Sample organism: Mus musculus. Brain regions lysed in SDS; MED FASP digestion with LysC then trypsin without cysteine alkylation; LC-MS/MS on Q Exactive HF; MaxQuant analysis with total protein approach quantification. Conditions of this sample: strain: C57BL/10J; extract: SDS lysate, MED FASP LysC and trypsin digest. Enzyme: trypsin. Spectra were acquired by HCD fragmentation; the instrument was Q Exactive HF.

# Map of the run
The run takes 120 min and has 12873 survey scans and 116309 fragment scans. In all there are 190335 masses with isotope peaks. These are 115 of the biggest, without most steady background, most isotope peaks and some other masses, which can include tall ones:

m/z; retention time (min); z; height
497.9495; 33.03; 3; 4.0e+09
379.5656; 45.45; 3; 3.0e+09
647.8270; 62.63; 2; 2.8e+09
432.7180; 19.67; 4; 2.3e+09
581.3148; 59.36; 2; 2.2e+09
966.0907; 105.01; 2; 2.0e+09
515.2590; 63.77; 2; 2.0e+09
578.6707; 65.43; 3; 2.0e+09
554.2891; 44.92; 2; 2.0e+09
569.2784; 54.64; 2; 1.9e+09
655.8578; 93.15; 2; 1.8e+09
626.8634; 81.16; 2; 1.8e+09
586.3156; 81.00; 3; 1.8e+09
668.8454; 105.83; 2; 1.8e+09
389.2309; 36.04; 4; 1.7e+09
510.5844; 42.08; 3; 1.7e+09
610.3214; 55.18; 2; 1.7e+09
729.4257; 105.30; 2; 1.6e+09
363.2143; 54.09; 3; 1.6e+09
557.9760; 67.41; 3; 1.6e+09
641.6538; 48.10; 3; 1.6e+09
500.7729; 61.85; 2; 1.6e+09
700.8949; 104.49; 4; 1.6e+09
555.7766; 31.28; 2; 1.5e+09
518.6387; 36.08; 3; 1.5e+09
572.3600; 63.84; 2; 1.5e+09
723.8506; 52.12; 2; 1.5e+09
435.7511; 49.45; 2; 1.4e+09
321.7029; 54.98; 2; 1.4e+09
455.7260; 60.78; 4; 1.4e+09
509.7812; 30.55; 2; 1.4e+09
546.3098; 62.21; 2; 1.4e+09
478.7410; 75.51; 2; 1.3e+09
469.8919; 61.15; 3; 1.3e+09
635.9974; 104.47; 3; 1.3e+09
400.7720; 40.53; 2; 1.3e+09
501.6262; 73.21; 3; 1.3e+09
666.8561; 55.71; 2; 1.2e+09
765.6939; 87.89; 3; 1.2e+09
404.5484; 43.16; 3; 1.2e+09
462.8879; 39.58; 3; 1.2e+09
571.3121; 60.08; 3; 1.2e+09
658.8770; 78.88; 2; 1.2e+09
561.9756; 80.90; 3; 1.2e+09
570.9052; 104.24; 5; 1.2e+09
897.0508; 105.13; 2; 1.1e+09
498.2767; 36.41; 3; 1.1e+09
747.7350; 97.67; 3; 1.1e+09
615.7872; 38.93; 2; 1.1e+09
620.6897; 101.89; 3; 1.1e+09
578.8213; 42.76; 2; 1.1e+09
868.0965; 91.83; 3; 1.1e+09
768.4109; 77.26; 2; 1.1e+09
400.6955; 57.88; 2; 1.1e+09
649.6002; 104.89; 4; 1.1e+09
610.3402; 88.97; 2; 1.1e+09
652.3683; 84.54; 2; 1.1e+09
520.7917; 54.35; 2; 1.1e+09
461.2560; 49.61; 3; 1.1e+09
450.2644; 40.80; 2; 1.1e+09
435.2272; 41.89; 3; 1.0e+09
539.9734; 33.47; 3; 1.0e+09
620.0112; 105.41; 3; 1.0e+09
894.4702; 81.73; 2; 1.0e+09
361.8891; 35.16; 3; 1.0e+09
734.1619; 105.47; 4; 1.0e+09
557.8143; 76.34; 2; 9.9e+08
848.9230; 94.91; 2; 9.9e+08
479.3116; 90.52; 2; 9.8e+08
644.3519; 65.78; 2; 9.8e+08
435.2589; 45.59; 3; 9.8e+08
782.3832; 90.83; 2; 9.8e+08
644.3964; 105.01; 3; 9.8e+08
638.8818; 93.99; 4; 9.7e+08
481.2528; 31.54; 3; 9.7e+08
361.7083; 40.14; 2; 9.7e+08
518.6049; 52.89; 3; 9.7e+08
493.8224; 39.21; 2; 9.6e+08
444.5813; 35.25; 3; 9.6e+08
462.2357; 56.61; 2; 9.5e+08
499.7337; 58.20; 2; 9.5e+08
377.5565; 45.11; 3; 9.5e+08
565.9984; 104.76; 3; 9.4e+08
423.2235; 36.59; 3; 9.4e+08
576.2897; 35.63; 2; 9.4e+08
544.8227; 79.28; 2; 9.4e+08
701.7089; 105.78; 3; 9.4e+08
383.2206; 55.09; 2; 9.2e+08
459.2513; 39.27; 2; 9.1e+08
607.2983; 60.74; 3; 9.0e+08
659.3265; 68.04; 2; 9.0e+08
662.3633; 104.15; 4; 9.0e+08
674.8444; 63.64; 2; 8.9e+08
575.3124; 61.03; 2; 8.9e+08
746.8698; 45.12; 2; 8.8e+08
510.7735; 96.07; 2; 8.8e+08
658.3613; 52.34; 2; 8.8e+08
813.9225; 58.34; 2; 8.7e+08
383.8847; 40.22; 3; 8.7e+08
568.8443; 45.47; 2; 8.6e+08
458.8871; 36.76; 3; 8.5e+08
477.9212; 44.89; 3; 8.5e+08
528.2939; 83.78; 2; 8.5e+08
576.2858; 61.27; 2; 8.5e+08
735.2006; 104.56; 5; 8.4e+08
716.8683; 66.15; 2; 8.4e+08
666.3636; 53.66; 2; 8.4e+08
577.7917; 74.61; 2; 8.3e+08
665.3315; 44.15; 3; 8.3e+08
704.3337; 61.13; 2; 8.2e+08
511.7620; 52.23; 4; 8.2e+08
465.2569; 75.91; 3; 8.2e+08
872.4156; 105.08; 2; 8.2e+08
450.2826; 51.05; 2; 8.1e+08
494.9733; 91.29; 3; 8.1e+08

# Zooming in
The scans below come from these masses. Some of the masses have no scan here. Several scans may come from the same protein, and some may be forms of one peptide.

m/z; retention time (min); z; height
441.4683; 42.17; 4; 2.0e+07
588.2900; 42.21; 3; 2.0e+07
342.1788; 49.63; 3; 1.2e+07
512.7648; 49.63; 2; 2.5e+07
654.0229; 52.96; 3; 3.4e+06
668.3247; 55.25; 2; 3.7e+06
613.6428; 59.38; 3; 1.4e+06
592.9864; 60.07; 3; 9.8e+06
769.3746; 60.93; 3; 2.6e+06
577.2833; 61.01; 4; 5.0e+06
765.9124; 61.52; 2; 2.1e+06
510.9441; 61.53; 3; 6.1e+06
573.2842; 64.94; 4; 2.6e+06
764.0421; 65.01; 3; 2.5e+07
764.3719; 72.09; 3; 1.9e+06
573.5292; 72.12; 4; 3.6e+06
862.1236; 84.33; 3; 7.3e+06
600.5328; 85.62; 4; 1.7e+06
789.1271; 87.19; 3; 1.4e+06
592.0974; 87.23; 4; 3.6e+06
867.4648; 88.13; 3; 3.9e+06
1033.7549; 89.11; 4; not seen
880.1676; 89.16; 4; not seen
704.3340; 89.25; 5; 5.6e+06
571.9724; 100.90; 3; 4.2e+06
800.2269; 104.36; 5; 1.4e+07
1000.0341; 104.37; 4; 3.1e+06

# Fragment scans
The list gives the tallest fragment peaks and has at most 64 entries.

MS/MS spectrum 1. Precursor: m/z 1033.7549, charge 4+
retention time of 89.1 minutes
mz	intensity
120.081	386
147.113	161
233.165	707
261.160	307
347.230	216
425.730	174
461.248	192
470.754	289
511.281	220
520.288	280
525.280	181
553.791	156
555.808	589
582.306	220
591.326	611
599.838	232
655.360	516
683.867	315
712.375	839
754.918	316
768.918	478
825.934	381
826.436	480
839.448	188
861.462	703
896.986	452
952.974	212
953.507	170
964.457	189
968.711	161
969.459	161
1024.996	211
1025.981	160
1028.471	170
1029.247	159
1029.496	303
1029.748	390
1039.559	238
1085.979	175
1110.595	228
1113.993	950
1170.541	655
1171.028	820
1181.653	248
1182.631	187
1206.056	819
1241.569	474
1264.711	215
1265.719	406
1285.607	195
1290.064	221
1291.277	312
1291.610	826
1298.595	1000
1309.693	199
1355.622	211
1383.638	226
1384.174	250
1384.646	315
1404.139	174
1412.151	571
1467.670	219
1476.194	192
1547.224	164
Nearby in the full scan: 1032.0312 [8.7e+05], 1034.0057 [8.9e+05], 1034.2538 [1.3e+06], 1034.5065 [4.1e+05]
Putative peptide: LFPTRSHTVAAQGGINAALGNMEEDNWRWHFYDTVK
Posterior probability: 0.90
Annotation: y21++ (1298.595) | y17++ (1113.993) | b14++ (712.375) | y34+++ isotope (1291.610) | y19++ (1206.056) | a2 (233.165) | b17++ (861.462) | y18++ (1170.541) | b11++ (591.326) | b10++ (555.808) | y24++ (1412.151) | b12++ (655.360) | b16++ isotope (826.436) | b15++ (768.918) | y20++ (1241.569) | b18++ (896.986) | precursor-NH3++++ isotope (1029.748) | imm. F (120.081) | b16++ (825.934) | b13++ (683.867) | y34+++ (1291.277) | b2 (261.160) | precursor-NH3++++ (1029.496) | b8++ (470.754) | b9++ (520.288) | b11 (1181.653) | b9 (1039.559) | b10 (1110.595) | y23++ (1383.638) | y21-NH3++ (1290.064) | b9-H2O++ (511.281) | y25-NH3++ (1467.670) | y3 (347.230) | b12 (1309.693) | y25++ (1476.194) | b7 (839.448) | y15++ (1028.471) | b19++ (953.507) | y27++ (1547.224) | y1 (147.113) | y34++++ (968.711) | precursor-H2O++++ (1029.247)

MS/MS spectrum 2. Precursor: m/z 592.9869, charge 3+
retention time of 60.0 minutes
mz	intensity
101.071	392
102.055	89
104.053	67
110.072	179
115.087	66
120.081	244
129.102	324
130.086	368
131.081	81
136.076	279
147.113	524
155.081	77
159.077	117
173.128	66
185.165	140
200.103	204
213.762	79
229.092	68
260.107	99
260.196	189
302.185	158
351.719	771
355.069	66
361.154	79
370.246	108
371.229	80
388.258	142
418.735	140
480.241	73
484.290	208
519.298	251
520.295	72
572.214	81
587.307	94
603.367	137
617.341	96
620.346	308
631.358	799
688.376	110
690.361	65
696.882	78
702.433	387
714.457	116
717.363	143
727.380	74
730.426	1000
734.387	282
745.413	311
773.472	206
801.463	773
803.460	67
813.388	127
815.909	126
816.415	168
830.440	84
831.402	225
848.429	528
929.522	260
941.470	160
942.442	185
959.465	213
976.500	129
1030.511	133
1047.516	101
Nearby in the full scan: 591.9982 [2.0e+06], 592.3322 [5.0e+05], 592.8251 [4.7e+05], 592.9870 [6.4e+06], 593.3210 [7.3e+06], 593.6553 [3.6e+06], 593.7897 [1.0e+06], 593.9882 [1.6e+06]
Putative peptide: LVRDFVAQNNTMQIK
Posterior probability: 0.99
Annotation: b6 (730.426) | b5 (631.358) | b7 (801.463) | y7 (848.429) | y1 (147.113) | imm. Q (101.071) | a6 (702.433) | y1-NH3 (130.086) | y1-H2O (129.102) | y5 (620.346) | y6 (734.387) | b8 (929.522) | y4 (519.298) | imm. F (120.081) | y7-NH3 (831.402) | y8-NH3 (959.465) | b4 (484.290) | a7 (773.472) | int. AQ (200.103) | y2 (260.196) | y6-NH3 (717.363) | y3 (388.258) | a2 (185.165) | y9-NH3 (1030.511) | y8 (976.500) | y3-H2O (370.246) | y9 (1047.516) | int. MQ (260.107) | precursor-NH3+++ (587.307) | y3-NH3 (371.229) | int. TMQ (361.154) | y8-NH3++ (480.241) | int. NN (229.092) | imm. M (104.053)

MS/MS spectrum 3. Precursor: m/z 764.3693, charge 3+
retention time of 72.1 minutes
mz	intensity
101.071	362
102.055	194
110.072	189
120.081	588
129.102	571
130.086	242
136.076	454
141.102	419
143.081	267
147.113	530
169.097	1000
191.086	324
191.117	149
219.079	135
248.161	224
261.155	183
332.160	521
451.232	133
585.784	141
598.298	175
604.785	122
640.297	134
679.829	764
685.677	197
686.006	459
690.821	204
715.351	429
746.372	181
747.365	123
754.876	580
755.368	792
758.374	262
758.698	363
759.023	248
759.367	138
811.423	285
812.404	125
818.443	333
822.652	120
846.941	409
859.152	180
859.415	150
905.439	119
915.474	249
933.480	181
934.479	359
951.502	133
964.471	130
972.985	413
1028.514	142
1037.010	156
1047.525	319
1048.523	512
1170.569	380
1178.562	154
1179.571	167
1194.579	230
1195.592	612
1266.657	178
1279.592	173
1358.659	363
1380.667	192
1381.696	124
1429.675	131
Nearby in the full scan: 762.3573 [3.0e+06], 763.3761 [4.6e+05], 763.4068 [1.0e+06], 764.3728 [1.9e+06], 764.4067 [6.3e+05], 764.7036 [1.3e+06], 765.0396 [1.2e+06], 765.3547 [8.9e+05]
Putative peptide: SMQN(deam)HAAVFRVGSVLQEGCEK
Posterior probability: 0.90
Annotation: imm. F (120.081) | y1-H2O (129.102) | y1 (147.113) | y18++ (972.985) | y16++ (846.941) | precursor-NH3+++ (758.698) | imm. Q (101.071) | a2 (191.086) | y15++ (811.423) | y17++ (915.474) | y1-NH3 (130.086) | imm. E (102.055) | imm. H (110.072) | y19++ (1037.010) | b2 (219.079) | y18-NH3++ (964.471) | y8 (905.439)

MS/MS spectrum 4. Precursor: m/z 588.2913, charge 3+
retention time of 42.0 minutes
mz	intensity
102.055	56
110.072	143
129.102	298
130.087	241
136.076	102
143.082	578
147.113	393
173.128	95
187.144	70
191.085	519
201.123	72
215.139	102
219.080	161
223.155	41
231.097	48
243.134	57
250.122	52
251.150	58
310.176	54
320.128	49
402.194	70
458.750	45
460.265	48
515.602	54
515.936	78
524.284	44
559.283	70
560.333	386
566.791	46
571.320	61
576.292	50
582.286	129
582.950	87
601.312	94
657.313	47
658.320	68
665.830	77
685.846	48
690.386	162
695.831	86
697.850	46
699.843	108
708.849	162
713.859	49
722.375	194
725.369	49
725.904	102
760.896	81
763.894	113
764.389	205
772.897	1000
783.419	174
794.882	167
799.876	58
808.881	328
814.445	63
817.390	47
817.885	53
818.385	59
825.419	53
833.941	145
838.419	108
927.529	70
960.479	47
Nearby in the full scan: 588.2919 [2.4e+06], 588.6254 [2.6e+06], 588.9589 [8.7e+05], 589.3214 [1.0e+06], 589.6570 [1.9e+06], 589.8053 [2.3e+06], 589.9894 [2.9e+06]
Putative peptide: SMTLEIREGRGCGPEK
Posterior probability: 0.99
Annotation: y14++ (772.897) | a2 (191.085) | y1 (147.113) | b15++ (808.881) | y1-H2O (129.102) | y1-NH3 (130.087) | y14-NH3++ (764.389) | y13++ (722.375) | b2 (219.080) | precursor-H2O+++ (582.286) | y14-H2O++ (763.894) | y15++ (838.419) | int. TL (215.139) | y11++ (601.312) | b13++ (695.831) | y14+++ isotope (515.936) | y12++ (665.830) | y15+++ (559.283) | int. TL-CO (187.144) | y8++ (402.194) | b12-H2O++ (658.320) | b15-H2O++ (799.876) | int. LE (243.134) | imm. E (102.055) | y14+++ (515.602) | b3 (320.128) | y13-NH3++ (713.859) | b8 (960.479) | y12-NH3++ (657.313)

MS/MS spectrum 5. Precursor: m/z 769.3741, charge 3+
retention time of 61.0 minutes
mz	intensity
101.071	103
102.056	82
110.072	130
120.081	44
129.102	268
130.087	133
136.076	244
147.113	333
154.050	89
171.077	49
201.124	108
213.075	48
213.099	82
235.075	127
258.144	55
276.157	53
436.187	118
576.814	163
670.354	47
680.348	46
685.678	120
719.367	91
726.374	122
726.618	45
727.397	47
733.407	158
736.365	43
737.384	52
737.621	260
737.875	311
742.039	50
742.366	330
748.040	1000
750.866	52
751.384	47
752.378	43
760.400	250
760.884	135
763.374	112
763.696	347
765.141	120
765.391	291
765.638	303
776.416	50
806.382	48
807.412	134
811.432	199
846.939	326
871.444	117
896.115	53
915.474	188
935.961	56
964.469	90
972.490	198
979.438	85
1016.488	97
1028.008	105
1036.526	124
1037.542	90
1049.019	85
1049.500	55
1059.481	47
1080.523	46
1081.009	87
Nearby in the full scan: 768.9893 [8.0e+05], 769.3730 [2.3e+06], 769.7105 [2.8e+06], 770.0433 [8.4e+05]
Compared with scan 3, the neutral mass is about 15.01 Da heavier. The peaks in common include scan 3's y1, y15++, y16++ and y17++.
Putative peptide: SM(ox)QNHAAVFRVGSVLQEGCEK
Posterior probability: 0.99
Annotation: precursor-CH4SO+++ (748.040) | precursor-NH3+++ (763.696) | y1 (147.113) | b14-NH3++ (742.366) | y16++ (846.939) | y1-H2O (129.102) | y15++ (811.432) | y18++ (972.490) | y17++ (915.474) | b15++ (807.412) | y1-NH3 (130.087) | imm. H (110.072) | b2 (235.075) | y19++ (1036.526) | y13++ (726.374) | y4 (436.187) | b16++ (871.444) | precursor-H2O+++ (763.374) | y19-NH3++ (1028.008) | imm. Q (101.071) | b18++ (964.469) | imm. E (102.056) | b17++ (935.961) | y10 (1049.500) | y2-H2O (258.144) | y2 (276.157) | b14++ (750.866) | b2-CH4SO (171.077) | y7 (806.382) | b20++ (1080.523) | imm. F (120.081)

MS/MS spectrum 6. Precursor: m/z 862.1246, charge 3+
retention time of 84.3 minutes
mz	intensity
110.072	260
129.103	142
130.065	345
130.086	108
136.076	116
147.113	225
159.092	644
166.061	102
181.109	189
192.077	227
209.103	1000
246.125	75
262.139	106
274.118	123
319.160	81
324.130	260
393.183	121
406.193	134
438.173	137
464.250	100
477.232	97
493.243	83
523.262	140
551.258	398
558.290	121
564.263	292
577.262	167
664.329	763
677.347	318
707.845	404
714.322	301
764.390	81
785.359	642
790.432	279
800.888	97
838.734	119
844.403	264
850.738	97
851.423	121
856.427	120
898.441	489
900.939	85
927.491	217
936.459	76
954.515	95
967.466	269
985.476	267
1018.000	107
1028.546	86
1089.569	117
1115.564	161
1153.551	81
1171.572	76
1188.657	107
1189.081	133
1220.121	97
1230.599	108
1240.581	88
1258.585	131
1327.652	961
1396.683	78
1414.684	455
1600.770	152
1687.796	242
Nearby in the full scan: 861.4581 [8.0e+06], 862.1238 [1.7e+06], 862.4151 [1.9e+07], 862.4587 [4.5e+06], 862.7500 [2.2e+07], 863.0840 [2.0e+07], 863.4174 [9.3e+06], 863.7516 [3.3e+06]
Putative peptide: RLQQTQAQVDEVVDIMRVNVDK
Posterior probability: 0.90
Annotation: y1 (147.113) | y3++ (181.109) | y1-H2O (129.103) | y9 (1089.569) | y1-NH3 (130.086) | y10 (1188.657) | y2 (262.139) | b8 (954.515)
Probably co-isolated: AHDGGIYAISWSPDSTHLLSASGDK, charge 3, m/z 862.42; its peaks: b2 (209.103) | y3 (319.160) | b3 (324.130) | y4 (406.193) | b5 (438.173) | y5 (477.232) | b6 (551.258) | y6 (564.263) | y7 (677.347) | b7 (714.322) | b8 (785.359) | y8 (790.432) | b9 (898.441) | y9 (927.491) | b10 (985.476) | y10 (1028.546) | y11 (1115.564) | y12 (1230.599) | b12 (1258.585) | y13 (1327.652) | y14 (1414.684) | y15 (1600.770) | y16 (1687.796)

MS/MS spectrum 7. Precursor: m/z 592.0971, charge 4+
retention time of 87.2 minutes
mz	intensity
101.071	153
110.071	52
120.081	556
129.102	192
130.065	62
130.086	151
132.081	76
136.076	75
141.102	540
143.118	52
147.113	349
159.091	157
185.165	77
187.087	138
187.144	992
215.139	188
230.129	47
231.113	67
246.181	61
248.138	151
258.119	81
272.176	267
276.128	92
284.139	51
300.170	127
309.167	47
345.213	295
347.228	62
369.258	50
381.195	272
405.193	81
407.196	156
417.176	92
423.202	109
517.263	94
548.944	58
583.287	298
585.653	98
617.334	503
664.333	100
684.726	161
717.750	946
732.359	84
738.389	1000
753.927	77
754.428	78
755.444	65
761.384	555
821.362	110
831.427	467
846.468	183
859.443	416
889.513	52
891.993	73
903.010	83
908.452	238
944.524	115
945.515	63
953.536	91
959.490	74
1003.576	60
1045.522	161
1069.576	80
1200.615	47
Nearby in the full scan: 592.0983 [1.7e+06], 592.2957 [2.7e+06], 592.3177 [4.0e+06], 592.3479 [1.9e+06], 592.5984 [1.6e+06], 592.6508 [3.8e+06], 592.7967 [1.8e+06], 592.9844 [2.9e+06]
Putative peptide: TIVIRPPFLRPEVSDGQITVK
Posterior probability: 0.90
Annotation: a2 (187.144) | y19+++ (717.750) | imm. F (120.081) | y1 (147.113) | y1-H2O (129.102) | b2 (215.139) | y18+++ (684.726) | imm. Q (101.071) | y1-NH3 (130.086) | b17-H2O++ (944.524) | b17++ (953.536) | y16++ (891.993) | y20+++ (755.444) | y3 (347.228) | y2 (246.181)
Probably co-isolated: QFFPFGDPTK, charge 2, m/z 592.29; its peaks: y3 (345.213) | b3 (423.202) | y5 (517.263) | y6 (664.333) | y7 (761.384) | y8 (908.452)

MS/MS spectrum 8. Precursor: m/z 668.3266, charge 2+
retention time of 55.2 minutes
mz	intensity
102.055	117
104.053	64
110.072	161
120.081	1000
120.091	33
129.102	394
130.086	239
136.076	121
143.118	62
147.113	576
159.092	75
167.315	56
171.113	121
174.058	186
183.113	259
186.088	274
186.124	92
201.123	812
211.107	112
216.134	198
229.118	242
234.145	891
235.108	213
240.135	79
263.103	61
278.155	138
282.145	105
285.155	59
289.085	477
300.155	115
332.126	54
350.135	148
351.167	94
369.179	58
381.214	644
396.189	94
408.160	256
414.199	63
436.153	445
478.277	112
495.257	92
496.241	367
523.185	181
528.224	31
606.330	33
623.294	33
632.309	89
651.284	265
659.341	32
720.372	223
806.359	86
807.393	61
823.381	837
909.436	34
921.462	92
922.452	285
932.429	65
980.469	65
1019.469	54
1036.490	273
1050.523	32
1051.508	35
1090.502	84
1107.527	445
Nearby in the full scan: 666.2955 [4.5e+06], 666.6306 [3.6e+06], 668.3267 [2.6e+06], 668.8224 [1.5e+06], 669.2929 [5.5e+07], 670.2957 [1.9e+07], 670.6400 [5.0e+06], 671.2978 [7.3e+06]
Putative peptide: EVANVCNQSLMK
Posterior probability: 0.99
Annotation: y7 (823.381) | a2 (201.123) | y1 (147.113) | y10 (1107.527) | y1-H2O (129.102) | b5-NH3 (496.241) | y8 (922.452) | int. AN (186.088) | y9 (1036.490) | b2 (229.118) | y1-NH3 (130.086) | y6 (720.372) | y2 (278.155) | int. VA (171.113) | a1 (102.055) | b3 (300.155) | b2-H2O (211.107) | b3-H2O (282.145) | b4-H2O (396.189) | b5-H2O (495.257) | y7-NH3 (806.359) | y10-NH3 (1090.502) | imm. M (104.053) | b4 (414.199) | int. VA-CO (143.118) | int. VAN (285.155) | y9-NH3 (1019.469) | y5 (606.330)

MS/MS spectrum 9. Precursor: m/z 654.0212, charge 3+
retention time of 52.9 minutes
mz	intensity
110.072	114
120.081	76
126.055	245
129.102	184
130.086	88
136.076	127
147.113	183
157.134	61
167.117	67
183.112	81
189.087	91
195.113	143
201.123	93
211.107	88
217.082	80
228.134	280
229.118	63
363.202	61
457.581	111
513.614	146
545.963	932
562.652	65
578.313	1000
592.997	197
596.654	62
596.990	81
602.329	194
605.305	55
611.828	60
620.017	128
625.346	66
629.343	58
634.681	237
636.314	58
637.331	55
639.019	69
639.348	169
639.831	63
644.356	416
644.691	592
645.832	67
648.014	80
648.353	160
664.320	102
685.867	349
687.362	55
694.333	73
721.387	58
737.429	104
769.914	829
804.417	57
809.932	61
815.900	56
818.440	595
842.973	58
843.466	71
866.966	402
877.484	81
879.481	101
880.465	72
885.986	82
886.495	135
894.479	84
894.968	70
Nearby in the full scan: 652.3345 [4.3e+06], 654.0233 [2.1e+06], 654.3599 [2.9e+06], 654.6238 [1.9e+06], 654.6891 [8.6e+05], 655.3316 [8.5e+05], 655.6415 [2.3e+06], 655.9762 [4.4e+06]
Putative peptide: LNPPPAPPARSPTTELSSK
Posterior probability: 0.90
Annotation: y17+++ (578.313) | y16+++ (545.963) | y15++ (769.914) | y16++ (818.440) | y17++ (866.966) | y13++ (685.867) | b2 (228.134) | y1-H2O (129.102) | y1 (147.113) | precursor-H2O+++ isotope (648.353) | y1-NH3 (130.086) | b2-NH3 (211.107) | precursor-H2O+++ (648.014) | int. PPPA (363.202) | y16-NH3++ (809.932) | y14++ (721.387)

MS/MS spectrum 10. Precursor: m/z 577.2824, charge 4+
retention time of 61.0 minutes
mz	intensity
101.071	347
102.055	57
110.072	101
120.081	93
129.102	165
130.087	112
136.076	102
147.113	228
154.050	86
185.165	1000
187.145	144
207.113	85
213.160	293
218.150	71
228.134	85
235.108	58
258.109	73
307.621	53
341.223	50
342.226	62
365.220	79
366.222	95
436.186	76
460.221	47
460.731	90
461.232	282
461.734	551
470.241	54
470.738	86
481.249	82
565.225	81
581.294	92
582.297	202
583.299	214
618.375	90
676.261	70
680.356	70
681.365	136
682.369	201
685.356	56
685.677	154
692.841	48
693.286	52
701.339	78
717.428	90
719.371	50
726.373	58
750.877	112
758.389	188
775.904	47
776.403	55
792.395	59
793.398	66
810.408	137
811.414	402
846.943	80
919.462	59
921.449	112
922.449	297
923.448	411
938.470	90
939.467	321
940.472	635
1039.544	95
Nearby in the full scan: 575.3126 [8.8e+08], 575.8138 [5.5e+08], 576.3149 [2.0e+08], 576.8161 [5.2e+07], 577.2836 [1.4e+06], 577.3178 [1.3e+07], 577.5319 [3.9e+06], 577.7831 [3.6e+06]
Same neutral mass as scan 5, in a different charge state and at about the same time. The peaks in common include that scan's b14++, y1, y4, y13++, y15++ and y16++.
Putative peptide: SM(ox)QNHAAVFRVGSVLQEGCEK
Posterior probability: 0.99
Annotation: y15++ (811.414) | imm. Q (101.071) | y1 (147.113) | y1-H2O (129.102) | y1-NH3 (130.087) | b14++ (750.877) | imm. H (110.072) | imm. F (120.081) | b16+++ (581.294) | y5 (565.225) | y16++ (846.943) | b13++ (701.339) | y4 (436.186) | y6-NH3 (676.261) | y13++ (726.373) | imm. E (102.055) | y14++ isotope (776.403) | b5++ (307.621) | y6 (693.286) | y14++ (775.904)

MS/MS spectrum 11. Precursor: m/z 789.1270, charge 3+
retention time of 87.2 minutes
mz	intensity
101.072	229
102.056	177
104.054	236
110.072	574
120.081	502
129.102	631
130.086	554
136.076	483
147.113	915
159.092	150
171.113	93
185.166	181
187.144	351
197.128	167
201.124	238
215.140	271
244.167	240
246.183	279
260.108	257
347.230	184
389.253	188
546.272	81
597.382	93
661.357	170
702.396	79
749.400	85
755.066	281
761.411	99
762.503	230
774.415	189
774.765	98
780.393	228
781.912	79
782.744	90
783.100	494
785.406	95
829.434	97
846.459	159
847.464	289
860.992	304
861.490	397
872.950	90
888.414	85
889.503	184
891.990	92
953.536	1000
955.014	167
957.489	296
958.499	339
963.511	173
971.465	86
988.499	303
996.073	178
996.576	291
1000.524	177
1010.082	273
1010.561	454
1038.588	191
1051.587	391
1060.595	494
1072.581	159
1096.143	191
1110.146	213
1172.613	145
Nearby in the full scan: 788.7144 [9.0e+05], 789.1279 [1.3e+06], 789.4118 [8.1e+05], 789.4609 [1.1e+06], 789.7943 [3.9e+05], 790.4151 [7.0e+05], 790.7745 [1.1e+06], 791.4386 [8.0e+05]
Same neutral mass as scan 7, at another charge and at about the same time. Shared peaks include that scan's b2, b17++, y1, y2, y3 and y16++.
Putative peptide: TIVIRPPFLRPEVSDGQITVK
Posterior probability: 0.99
Annotation: b17++ (953.536) | y1 (147.113) | y1-H2O (129.102) | y1-NH3 (130.086) | imm. F (120.081) | b19++ (1060.595) | b15++ isotope (861.490) | b19-H2O++ (1051.587) | a2 (187.144) | b15++ (860.992) | y8 (847.464) | y2 (246.183) | b18++ (1010.082) | b2 (215.140) | int. TV (201.124) | imm. Q (101.072) | b20++ (1110.146) | b7++ (389.253) | y3 (347.230) | b16++ (889.503) | imm. E (102.056) | b2-H2O (197.128) | y11 (1172.613) | y8-H2O (829.434) | b10++ (597.382) | y16++ (891.990)

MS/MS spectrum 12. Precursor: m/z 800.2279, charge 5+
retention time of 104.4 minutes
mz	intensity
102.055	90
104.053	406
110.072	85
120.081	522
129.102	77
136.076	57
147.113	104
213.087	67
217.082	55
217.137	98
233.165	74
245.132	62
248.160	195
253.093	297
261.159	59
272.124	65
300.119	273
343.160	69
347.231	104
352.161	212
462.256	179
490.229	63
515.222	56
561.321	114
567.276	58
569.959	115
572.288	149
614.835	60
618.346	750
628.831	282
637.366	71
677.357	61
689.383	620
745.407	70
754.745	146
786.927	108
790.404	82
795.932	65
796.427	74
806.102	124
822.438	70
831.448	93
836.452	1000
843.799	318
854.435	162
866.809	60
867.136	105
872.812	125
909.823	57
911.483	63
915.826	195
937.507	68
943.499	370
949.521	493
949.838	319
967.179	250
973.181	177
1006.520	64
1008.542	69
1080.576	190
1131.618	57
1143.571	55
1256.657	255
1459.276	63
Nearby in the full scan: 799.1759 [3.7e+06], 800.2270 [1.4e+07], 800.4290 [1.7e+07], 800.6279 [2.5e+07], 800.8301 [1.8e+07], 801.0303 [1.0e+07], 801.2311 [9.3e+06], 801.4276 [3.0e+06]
Putative peptide: DHVYLQLHHLPPEQLATRLPGISETAMIFAGVDVTK
Posterior probability: 0.99
Annotation: y8 (836.452) | y6 (618.346) | y7 (689.383) | imm. F (120.081) | imm. M (104.053) | b22+++ (843.799) | b2 (253.093) | b10++ (628.831) | b10 (1256.657) | b3 (352.161) | y2 (248.160) | b24+++ (915.826) | y10 (1080.576) | y4 (462.256) | b26+++ (973.181) | b14++ (854.435) | b9++ (572.288) | b19+++ (754.745) | b23+++ (872.812) | b21+++ (806.102) | b14+++ (569.959) | y5 (561.321) | y3 (347.231) | y1 (147.113) | int. MI-CO (217.137) | imm. E (102.055) | imm. H (110.072) | b13++ (790.404) | y1-H2O (129.102) | int. IF-CO (233.165) | int. AGVD (343.160) | int. GVD (272.124) | b8 (1006.520) | b26++ (1459.276) | int. MI (245.132) | b11++ (677.357) | int. IF (261.159) | imm. Y (136.076) | b19++ (1131.618) | b4 (515.222) | int. SE (217.082) | b9 (1143.571)

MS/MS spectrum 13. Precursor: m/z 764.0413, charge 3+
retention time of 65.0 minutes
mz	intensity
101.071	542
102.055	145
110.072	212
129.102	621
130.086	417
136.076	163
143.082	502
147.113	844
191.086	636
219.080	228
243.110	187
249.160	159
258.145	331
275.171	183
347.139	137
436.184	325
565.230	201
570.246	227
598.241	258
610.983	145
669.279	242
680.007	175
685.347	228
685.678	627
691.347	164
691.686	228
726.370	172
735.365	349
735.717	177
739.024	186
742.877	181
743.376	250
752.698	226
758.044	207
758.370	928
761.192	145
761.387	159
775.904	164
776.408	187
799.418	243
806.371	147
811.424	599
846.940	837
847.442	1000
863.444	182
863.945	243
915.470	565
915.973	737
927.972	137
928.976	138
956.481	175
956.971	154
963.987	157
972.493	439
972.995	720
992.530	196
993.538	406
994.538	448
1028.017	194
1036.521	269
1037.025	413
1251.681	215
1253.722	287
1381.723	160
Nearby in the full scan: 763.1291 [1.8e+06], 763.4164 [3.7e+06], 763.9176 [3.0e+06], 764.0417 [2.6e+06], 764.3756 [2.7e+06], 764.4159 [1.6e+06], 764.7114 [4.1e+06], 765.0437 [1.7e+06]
Compared with scan 3, the neutral mass is about 0.98 Da lighter. Recurring here: scan 3's b2, y1, y15++, y16++ and y17++. Moved by the same mass, divided by the ion's charge: scan 3's y18++ to 972.493, y19++ to 1036.521.
Putative peptide: SMQNHAAVFRVGSVLQEGCEK
Posterior probability: 0.99
Annotation: y16++ isotope (847.442) | precursor-NH3+++ (758.370) | y1 (147.113) | y16++ (846.940) | y17++ isotope (915.973) | y18++ isotope (972.995) | a2 (191.086) | y1-H2O (129.102) | y15++ (811.424) | y17++ (915.470) | imm. Q (101.071) | int. AA (143.082) | y18++ (972.493) | y1-NH3 (130.086) | y19++ isotope (1037.025) | y2-H2O (258.145) | y4 (436.184) | y19++ (1036.521) | b5 (598.241) | b14++ isotope (743.376) | b15++ (799.418) | b16++ isotope (863.945) | b6 (669.279) | b2 (219.080) | y19+++ isotope (691.686) | a5 (570.246) | imm. H (110.072) | precursor-H2O+++ (758.044) | y5 (565.230) | y19-NH3++ (1028.017) | y14++ isotope (776.408) | int. QN (243.110) | b16++ (863.444) | b14++ (742.877) | b18++ (956.481) | y13++ (726.370) | y19+++ (691.347) | y14++ (775.904) | y18-NH3++ (963.987) | y7 (806.371) | imm. E (102.055) | b3 (347.139) | b17++ (927.972)

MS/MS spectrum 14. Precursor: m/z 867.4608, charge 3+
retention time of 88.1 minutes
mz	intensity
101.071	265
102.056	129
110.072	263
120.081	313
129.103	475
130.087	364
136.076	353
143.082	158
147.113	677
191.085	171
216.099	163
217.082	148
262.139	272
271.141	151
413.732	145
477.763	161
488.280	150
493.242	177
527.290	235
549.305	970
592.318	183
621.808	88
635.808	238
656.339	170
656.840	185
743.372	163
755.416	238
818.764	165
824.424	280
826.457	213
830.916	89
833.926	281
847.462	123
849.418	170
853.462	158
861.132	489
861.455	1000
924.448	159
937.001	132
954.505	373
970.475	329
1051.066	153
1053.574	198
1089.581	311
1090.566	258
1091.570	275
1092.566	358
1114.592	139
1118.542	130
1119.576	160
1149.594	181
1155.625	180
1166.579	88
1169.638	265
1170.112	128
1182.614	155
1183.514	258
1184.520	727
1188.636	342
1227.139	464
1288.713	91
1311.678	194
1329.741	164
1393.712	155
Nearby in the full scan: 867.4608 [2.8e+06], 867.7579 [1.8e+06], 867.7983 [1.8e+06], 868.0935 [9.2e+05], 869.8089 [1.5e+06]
Relative to scan 6, this peptide measures about 16.01 Da heavier. Shared peaks include scan 6's b8, y1 and y2.
Putative peptide: RLQQTQAQVDEVVDIM(ox)RVNVDK
Posterior probability: 0.90
Annotation: precursor-H2O+++ (861.455) | y1 (147.113) | y1-H2O (129.103) | b8 (954.505) | y1-NH3 (130.087) | y2 (262.139) | imm. Q (101.071) | b6 (755.416) | b9++ (527.290) | b7 (826.457) | b9 (1053.574) | b8++ (477.763) | b15-H2O++ (853.462) | b7++ (413.732) | imm. E (102.056) | b20++ (1170.112)

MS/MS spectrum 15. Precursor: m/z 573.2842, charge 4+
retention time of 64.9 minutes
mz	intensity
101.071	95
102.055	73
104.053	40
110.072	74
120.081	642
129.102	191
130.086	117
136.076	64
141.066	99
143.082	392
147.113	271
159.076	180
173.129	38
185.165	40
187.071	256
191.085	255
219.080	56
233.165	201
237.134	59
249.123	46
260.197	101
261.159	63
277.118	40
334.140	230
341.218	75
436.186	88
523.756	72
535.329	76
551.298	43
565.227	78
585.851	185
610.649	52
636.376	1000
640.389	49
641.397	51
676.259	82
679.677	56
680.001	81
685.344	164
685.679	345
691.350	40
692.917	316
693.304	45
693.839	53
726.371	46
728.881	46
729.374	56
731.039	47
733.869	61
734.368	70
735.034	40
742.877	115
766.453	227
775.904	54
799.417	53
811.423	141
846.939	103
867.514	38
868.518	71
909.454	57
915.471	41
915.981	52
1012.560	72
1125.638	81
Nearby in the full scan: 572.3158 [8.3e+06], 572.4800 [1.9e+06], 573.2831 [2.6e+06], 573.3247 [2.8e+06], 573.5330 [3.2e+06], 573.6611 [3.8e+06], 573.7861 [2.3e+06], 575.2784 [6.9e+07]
Same neutral mass as scan 13, in a different charge state and at about the same time. The peaks in common include scan 13's y4, y5, y13++, y14++, y15++, y16++, y17++ and y19+++.
Putative peptide: SMQNHAAVFRVGSVLQEGCEK
Posterior probability: 0.99
Annotation: imm. F (120.081) | y1 (147.113) | a2 (191.085) | y1-H2O (129.102) | y15++ (811.423) | y1-NH3 (130.086) | b14++ (742.877) | y16++ (846.939) | imm. Q (101.071) | y4 (436.186) | y6-NH3 (676.259) | y5 (565.227) | int. VLQ (341.218) | imm. H (110.072) | imm. E (102.055) | b14-NH3++ (734.368) | b14-H2O++ (733.869) | b2 (219.080) | y14++ (775.904) | b15++ (799.417) | y17++ isotope (915.981) | y17+++ (610.649) | y13++ (726.371) | y17++ (915.471) | y20+++ (735.034) | y19+++ (691.350) | imm. M (104.053)

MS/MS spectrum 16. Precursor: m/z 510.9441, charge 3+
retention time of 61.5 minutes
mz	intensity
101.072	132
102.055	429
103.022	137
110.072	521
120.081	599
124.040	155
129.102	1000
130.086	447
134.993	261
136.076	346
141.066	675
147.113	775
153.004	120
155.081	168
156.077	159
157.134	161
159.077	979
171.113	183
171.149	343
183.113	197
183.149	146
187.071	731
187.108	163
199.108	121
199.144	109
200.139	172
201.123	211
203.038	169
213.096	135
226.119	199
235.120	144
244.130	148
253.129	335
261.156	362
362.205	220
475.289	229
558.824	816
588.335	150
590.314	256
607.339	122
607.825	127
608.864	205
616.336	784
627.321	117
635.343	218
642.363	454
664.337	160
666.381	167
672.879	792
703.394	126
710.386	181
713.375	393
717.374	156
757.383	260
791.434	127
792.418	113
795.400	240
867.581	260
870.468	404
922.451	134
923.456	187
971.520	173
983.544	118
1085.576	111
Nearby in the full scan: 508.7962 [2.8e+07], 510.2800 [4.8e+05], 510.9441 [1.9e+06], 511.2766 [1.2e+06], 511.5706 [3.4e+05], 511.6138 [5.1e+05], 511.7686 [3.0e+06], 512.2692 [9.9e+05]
Putative peptide: GEIDSRVAIDLTNK
Posterior probability: 0.99
Annotation: y1-H2O (129.102) | a2 (159.077) | y10++ (558.824) | y12++ (672.879) | y11++ (616.336) | y1 (147.113) | b2 (187.071) | y1-NH3 (130.086) | imm. E (102.055) | y2 (261.156) | b7 (757.383) | y5 (590.314) | y4 (475.289) | y3 (362.205) | y2-NH3 (244.130) | y11-NH3++ (607.825) | y6 (703.394) | b12-NH3++ (627.321)

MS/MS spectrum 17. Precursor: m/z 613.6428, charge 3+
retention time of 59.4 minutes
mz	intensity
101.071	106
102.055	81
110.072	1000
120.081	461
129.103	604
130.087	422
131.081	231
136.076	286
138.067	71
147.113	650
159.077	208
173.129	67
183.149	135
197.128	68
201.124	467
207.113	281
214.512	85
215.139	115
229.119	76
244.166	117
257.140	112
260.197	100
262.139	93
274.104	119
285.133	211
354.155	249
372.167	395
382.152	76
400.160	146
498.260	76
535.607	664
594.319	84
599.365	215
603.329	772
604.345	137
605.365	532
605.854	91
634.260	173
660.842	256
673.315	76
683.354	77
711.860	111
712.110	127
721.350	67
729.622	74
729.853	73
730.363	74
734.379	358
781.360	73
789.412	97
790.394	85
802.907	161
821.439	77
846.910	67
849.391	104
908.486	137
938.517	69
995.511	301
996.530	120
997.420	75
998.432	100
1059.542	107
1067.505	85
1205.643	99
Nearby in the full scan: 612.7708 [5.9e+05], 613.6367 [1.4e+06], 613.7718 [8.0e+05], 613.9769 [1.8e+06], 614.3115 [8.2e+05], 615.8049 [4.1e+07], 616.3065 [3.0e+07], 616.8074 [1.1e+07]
Putative peptide: SFHFDPLSSGSRSSSLK
Posterior probability: 0.99
Annotation: imm. H (110.072) | y12++ (603.329) | y15+++ (535.607) | y1 (147.113) | y1-H2O (129.103) | int. LS (201.124) | imm. F (120.081) | y1-NH3 (130.087) | b3 (372.167) | y14++ (734.379) | y10 (995.511) | a2 (207.113) | y13++ (660.842) | b3-H2O (354.155) | int. FH (285.133) | b5 (634.260) | y15++ (802.907) | int. HFD (400.160) | y9 (908.486) | int. FH-CO (257.140) | y2 (260.197) | y12 (1205.643) | y12-H2O++ (594.319) | y10++ (498.260) | b15-H2O++ (781.360) | b16++ (846.910) | int. LS-CO (173.129)

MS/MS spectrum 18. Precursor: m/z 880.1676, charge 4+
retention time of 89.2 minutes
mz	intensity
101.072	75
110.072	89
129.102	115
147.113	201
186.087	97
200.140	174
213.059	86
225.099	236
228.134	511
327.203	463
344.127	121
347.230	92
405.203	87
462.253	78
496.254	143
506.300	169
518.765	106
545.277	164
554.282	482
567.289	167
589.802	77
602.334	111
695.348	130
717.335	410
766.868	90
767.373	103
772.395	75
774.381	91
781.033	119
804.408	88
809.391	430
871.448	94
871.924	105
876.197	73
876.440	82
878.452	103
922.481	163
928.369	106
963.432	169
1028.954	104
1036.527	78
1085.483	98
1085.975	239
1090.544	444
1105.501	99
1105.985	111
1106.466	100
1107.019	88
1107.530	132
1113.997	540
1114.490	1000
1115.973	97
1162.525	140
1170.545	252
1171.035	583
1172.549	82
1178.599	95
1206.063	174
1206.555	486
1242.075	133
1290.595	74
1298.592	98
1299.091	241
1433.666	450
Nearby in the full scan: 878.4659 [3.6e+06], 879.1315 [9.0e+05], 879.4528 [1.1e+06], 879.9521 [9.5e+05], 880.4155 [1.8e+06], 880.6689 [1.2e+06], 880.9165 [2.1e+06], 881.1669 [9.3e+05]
Compared with scan 1, this peptide measures about 614.35 Da lighter. Shared peaks include scan 1's y1, y3, y17++, y18++, y19++ and y21++. Moved by the same mass, divided by the ion's charge: that scan's b7 to 225.099 (b2 here), b10 to 496.254 (b5 here), b12 to 695.348 (b7 here), b14++ to 405.203 (b9++ here), b16++ to 518.765 (b11++ here).
Putative peptide: SHTVAAQGGINAALGNMEEDNWRWHFYDTVK
Posterior probability: 0.99
Annotation: y17++ isotope (1114.490) | y17++ (1113.997) | int. GGI (228.134) | y19++ isotope (1206.555) | b12++ (554.282) | b12-NH3 (1090.544) | b9 (809.391) | y18++ (1170.545) | y21++ isotope (1299.091) | b2 (225.099) | y1 (147.113) | y19++ (1206.063) | b6 (567.289) | b12-H2O++ (545.277) | b10 (922.481) | b5 (496.254) | b7 (695.348) | y1-H2O (129.102) | b11++ (518.765) | y11-H2O++ (767.373) | y21++ (1298.592) | y16++ (1085.483) | b13 (1178.599) | y3 (347.230) | imm. H (110.072) | b9++ (405.203) | y4 (462.253) | b11 (1036.527) | b13++ (589.802) | y6 (772.395) | imm. Q (101.072)

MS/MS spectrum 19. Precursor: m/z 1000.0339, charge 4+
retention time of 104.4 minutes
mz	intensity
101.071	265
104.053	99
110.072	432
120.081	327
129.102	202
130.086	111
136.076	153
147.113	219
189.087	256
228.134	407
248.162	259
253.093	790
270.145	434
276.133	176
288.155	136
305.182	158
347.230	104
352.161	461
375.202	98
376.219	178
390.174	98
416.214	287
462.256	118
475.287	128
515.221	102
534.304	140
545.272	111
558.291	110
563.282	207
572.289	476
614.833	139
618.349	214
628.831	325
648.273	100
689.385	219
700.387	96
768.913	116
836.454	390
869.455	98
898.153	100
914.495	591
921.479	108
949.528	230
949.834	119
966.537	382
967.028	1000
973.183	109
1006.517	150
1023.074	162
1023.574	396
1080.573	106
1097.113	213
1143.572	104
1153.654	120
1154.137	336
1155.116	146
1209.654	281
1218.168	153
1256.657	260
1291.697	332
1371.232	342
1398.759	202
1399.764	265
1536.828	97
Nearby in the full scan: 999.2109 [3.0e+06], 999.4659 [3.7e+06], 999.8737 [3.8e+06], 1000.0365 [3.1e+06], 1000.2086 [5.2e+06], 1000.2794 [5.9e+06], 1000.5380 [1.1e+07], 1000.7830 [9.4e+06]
The same neutral mass as scan 12, in a different charge state and at about the same time. Shared peaks include that scan's y1, y2, y3, y4, y6, y7, y8 and y10.
Putative peptide: DHVYLQLHHLPPEQLATRLPGISETAMIFAGVDVTK
Posterior probability: 0.90
Annotation: b2 (253.093) | y26+++ (914.495) | b9++ (572.289) | b3 (352.161) | imm. H (110.072) | int. AGV (228.134) | y8 (836.454) | y26++ (1371.232) | imm. F (120.081) | b10++ (628.831) | y23++ (1209.654) | imm. Q (101.071) | b10 (1256.657) | y2 (248.162) | y9 (949.528) | y1 (147.113) | y7 (689.385) | y6 (618.349) | b9-H2O++ (563.282) | y1-H2O (129.102) | int. FAG (276.133) | imm. Y (136.076) | b8 (1006.517) | y4 (462.256) | y1-NH3 (130.086) | b26+++ (973.183) | y10 (1080.573) | y3 (347.230) | b9 (1143.572) | b4 (515.221) | imm. M (104.053) | int. FAGV (375.202) | b7 (869.455)
Probably co-isolated: TSVQFQNFLPTVVHPGDLQTQLAVQTK, charge 3, m/z 999.54; its peaks: b2 (189.087) | b3 (288.155) | y3 (376.219) | b4 (416.214) | y4 (475.287) | y13 (1398.759)

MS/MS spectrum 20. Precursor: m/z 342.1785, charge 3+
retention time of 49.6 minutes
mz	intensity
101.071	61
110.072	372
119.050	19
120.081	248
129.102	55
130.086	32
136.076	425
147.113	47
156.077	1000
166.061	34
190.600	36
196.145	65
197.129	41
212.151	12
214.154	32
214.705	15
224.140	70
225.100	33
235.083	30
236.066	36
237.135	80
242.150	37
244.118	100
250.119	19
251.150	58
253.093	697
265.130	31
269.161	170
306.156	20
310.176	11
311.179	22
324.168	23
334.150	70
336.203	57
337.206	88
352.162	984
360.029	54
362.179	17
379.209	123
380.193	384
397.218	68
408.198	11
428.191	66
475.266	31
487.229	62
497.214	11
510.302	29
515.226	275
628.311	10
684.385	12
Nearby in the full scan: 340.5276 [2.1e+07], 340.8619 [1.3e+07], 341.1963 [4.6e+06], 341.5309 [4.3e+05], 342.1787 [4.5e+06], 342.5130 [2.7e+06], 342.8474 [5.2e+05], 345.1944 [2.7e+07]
Relative to scan 12, the neutral mass is about 2972.59 Da lighter. The peaks in common include that scan's b2, b3 and b4.
Putative peptide: DHVYLQLH
Posterior probability: 0.99
Annotation: y1 (156.077) | b3 (352.162) | b2 (253.093) | imm. Y (136.076) | y3-NH3 (380.193) | imm. H (110.072) | b4 (515.226) | y2 (269.161) | y3-H2O (379.209) | int. HV (237.135) | b3-H2O (334.150) | y3 (397.218) | a4 (487.229) | imm. Q (101.071) | y2-H2O (251.150) | int. LQ (242.150) | y3-NH3++ (190.600) | a2 (225.100) | int. LQ-CO (214.154) | b2-H2O (235.083) | y4 (510.302) | a3 (324.168) | b4-H2O (497.214) | b5 (628.311)

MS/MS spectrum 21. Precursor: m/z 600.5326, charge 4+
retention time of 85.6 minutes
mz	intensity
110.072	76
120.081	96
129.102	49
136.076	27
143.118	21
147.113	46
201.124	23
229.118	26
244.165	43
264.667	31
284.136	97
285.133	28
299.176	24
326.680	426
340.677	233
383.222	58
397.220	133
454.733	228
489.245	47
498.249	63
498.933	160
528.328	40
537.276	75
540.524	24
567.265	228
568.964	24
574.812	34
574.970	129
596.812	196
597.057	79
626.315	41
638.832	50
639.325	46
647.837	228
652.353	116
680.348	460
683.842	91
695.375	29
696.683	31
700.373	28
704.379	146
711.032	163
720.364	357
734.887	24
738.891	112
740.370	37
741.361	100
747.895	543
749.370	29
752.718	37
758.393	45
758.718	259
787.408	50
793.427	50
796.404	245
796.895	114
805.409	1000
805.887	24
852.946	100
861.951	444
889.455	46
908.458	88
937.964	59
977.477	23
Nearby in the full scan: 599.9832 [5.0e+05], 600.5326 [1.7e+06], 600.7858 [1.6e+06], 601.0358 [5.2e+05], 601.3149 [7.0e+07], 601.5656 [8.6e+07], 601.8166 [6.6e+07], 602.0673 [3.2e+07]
Putative peptide: not identified

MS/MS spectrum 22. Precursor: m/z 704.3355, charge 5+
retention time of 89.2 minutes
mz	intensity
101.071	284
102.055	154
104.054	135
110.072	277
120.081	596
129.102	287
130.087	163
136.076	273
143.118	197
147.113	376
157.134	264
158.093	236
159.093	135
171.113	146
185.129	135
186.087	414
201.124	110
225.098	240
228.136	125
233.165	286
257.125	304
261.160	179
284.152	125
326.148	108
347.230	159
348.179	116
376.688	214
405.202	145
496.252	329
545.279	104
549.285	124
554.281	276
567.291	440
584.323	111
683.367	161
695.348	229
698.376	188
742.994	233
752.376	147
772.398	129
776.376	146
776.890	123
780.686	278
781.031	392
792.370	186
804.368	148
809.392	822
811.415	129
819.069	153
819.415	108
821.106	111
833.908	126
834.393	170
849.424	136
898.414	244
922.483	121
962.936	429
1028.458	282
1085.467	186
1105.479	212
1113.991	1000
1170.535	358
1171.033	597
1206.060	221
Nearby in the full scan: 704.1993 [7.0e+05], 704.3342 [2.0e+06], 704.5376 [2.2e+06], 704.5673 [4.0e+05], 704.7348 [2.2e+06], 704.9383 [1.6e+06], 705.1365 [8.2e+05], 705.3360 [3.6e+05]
Same neutral mass as scan 18, in a different charge state and at about the same time. Recurring here: that scan's b12++, y1, y3, y6, y16++, y17++, y18++ and y19++.
Putative peptide: SHTVAAQGGINAALGNMEEDNWRWHFYDTVK
Posterior probability: 0.99
Annotation: y17++ (1113.991) | b9 (809.392) | y18++ isotope (1171.033) | imm. F (120.081) | b6 (567.291) | y14++ (962.936) | int. QG (186.087) | y1 (147.113) | y18++ (1170.535) | b5 (496.252) | int. AQG (257.125) | y1-H2O (129.102) | imm. Q (101.071) | y15++ (1028.458) | y18+++ (780.686) | imm. H (110.072) | b12++ (554.281) | imm. Y (136.076) | int. AL-CO (157.134) | y13++ (898.414) | b2 (225.098) | int. QG-CO (158.093) | y17+++ (742.994) | b7 (695.348) | y19++ (1206.060) | b8++ (376.688) | y17-NH3++ (1105.479) | int. VA-CO (143.118) | y16++ (1085.467) | b9-NH3 (792.370) | y1-NH3 (130.087) | y3 (347.230) | imm. E (102.055) | y19+++ (804.368) | b8 (752.376) | int. VA (171.113) | y11++ (776.376) | b9++ (405.202) | imm. M (104.054) | imm. W (159.093) | int. AL (185.129) | y6 (772.398) | y12++ (833.908) | b6++ (284.152) | int. IN (228.136) | b6-H2O (549.285) | b10 (922.483) | b7++ (348.179) | int. TV (201.124) | b3 (326.148) | b12-H2O++ (545.279)

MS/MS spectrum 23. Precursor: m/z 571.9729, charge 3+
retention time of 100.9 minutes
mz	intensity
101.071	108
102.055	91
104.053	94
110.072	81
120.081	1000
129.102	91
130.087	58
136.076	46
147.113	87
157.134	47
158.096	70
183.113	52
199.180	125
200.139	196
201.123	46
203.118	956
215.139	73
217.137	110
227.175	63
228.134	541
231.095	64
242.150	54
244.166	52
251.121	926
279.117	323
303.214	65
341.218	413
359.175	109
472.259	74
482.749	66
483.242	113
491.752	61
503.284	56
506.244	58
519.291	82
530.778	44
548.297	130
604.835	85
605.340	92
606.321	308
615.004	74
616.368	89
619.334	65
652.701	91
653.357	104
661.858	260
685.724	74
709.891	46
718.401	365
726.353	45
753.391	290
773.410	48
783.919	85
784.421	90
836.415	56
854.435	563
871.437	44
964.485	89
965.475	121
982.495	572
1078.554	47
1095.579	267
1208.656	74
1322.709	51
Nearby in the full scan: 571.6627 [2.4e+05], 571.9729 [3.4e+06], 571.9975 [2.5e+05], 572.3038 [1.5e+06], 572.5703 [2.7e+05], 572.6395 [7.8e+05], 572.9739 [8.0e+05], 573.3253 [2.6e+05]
Putative peptide: FMINLLQTFSSERK
Posterior probability: 0.99
Annotation: imm. F (120.081) | a2 (251.121) | y8 (982.495) | y7 (854.435) | int. IN (228.134) | int. INL (341.218) | y12++ (718.401) | b2 (279.117) | y5 (606.321) | y6 (753.391) | y9 (1095.579) | y11++ (661.858) | int. IN-CO (200.139) | y9++ (548.297) | int. LL-CO (199.180) | y8-NH3 (965.475) | y8-NH3++ (483.242) | int. MIN (359.175) | imm. Q (101.071) | imm. M (104.053) | y10++ isotope (605.340) | imm. E (102.055) | y1-H2O (129.102) | y13++ isotope (784.421) | y8-H2O (964.485) | y1 (147.113) | y10++ (604.835) | y13++ (783.919) | y4 (519.291) | int. MINL (472.259) | y10 (1208.656) | y8-H2O++ (482.749) | y2 (303.214) | b5 (619.334) | int. LL (227.175) | y8++ (491.752) | b4 (506.244) | y1-NH3 (130.087) | int. LQ (242.150) | y11 (1322.709) | y9-NH3 (1078.554) | y12-NH3++ (709.891)

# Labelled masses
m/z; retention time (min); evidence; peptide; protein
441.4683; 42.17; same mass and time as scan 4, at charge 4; SMTLEIREGRGCGPEK; Sdha
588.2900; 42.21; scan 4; SMTLEIREGRGCGPEK; Sdha
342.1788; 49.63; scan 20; DHVYLQLH; Sdha
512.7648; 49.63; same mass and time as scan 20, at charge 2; DHVYLQLH; Sdha
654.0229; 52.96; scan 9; LNPPPAPPARSPTTELSSK; Wipf3
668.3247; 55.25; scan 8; EVANVCNQSLMK; Vac14
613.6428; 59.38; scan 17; SFHFDPLSSGSRSSSLK; Zdhhc5
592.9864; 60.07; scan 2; LVRDFVAQNNTMQIK; Vac14
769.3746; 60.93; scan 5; SM(ox)QNHAAVFRVGSVLQEGCEK; Sdha
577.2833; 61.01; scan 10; SM(ox)QNHAAVFRVGSVLQEGCEK; Sdha
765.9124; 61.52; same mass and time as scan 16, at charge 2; GEIDSRVAIDLTNK; Pla2g7
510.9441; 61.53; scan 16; GEIDSRVAIDLTNK; Pla2g7
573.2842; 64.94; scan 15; SMQNHAAVFRVGSVLQEGCEK; Sdha
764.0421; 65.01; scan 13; SMQNHAAVFRVGSVLQEGCEK; Sdha
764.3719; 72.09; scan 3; SMQN(deam)HAAVFRVGSVLQEGCEK; Sdha
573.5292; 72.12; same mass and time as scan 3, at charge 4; SMQN(deam)HAAVFRVGSVLQEGCEK; Sdha
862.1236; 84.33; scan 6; RLQQTQAQVDEVVDIMRVNVDK; Vamp2
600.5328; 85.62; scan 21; unknown; -
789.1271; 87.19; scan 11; TIVIRPPFLRPEVSDGQITVK; Zdhhc5
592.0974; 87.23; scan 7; TIVIRPPFLRPEVSDGQITVK; Zdhhc5
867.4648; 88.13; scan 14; RLQQTQAQVDEVVDIM(ox)RVNVDK; Vamp2
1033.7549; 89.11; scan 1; LFPTRSHTVAAQGGINAALGNMEEDNWRWHFYDTVK; Sdha
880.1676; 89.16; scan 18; SHTVAAQGGINAALGNMEEDNWRWHFYDTVK; Sdha
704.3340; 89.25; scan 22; SHTVAAQGGINAALGNMEEDNWRWHFYDTVK; Sdha
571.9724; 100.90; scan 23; FMINLLQTFSSERK; Vac14
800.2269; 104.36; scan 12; DHVYLQLHHLPPEQLATRLPGISETAMIFAGVDVTK; Sdha
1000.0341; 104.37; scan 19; DHVYLQLHHLPPEQLATRLPGISETAMIFAGVDVTK; Sdha

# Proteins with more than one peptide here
- Scans 1, 3, 4, 5, 10, 12, 13, 15, 18, 19, 20 and 22: 6 peptides of Succinate dehydrogenase [ubiquinone] flavoprotein subunit, mitochondrial (Sdha, Q8K2B3). These scans cover residues 93-128, 346-397 and 518-538 of its 664 residues.
- Scans 2, 8 and 23: 3 peptides of Protein VAC14 homolog (Vac14, Q80WQ2). These scans cover residues 36-50, 319-330 and 530-543 of its 782 residues.
- Scans 7, 11 and 17: 2 peptides of Palmitoyltransferase ZDHHC5 (Zdhhc5, Q8VDZ4). These scans cover residues 261-281 and 415-431 of its 715 residues.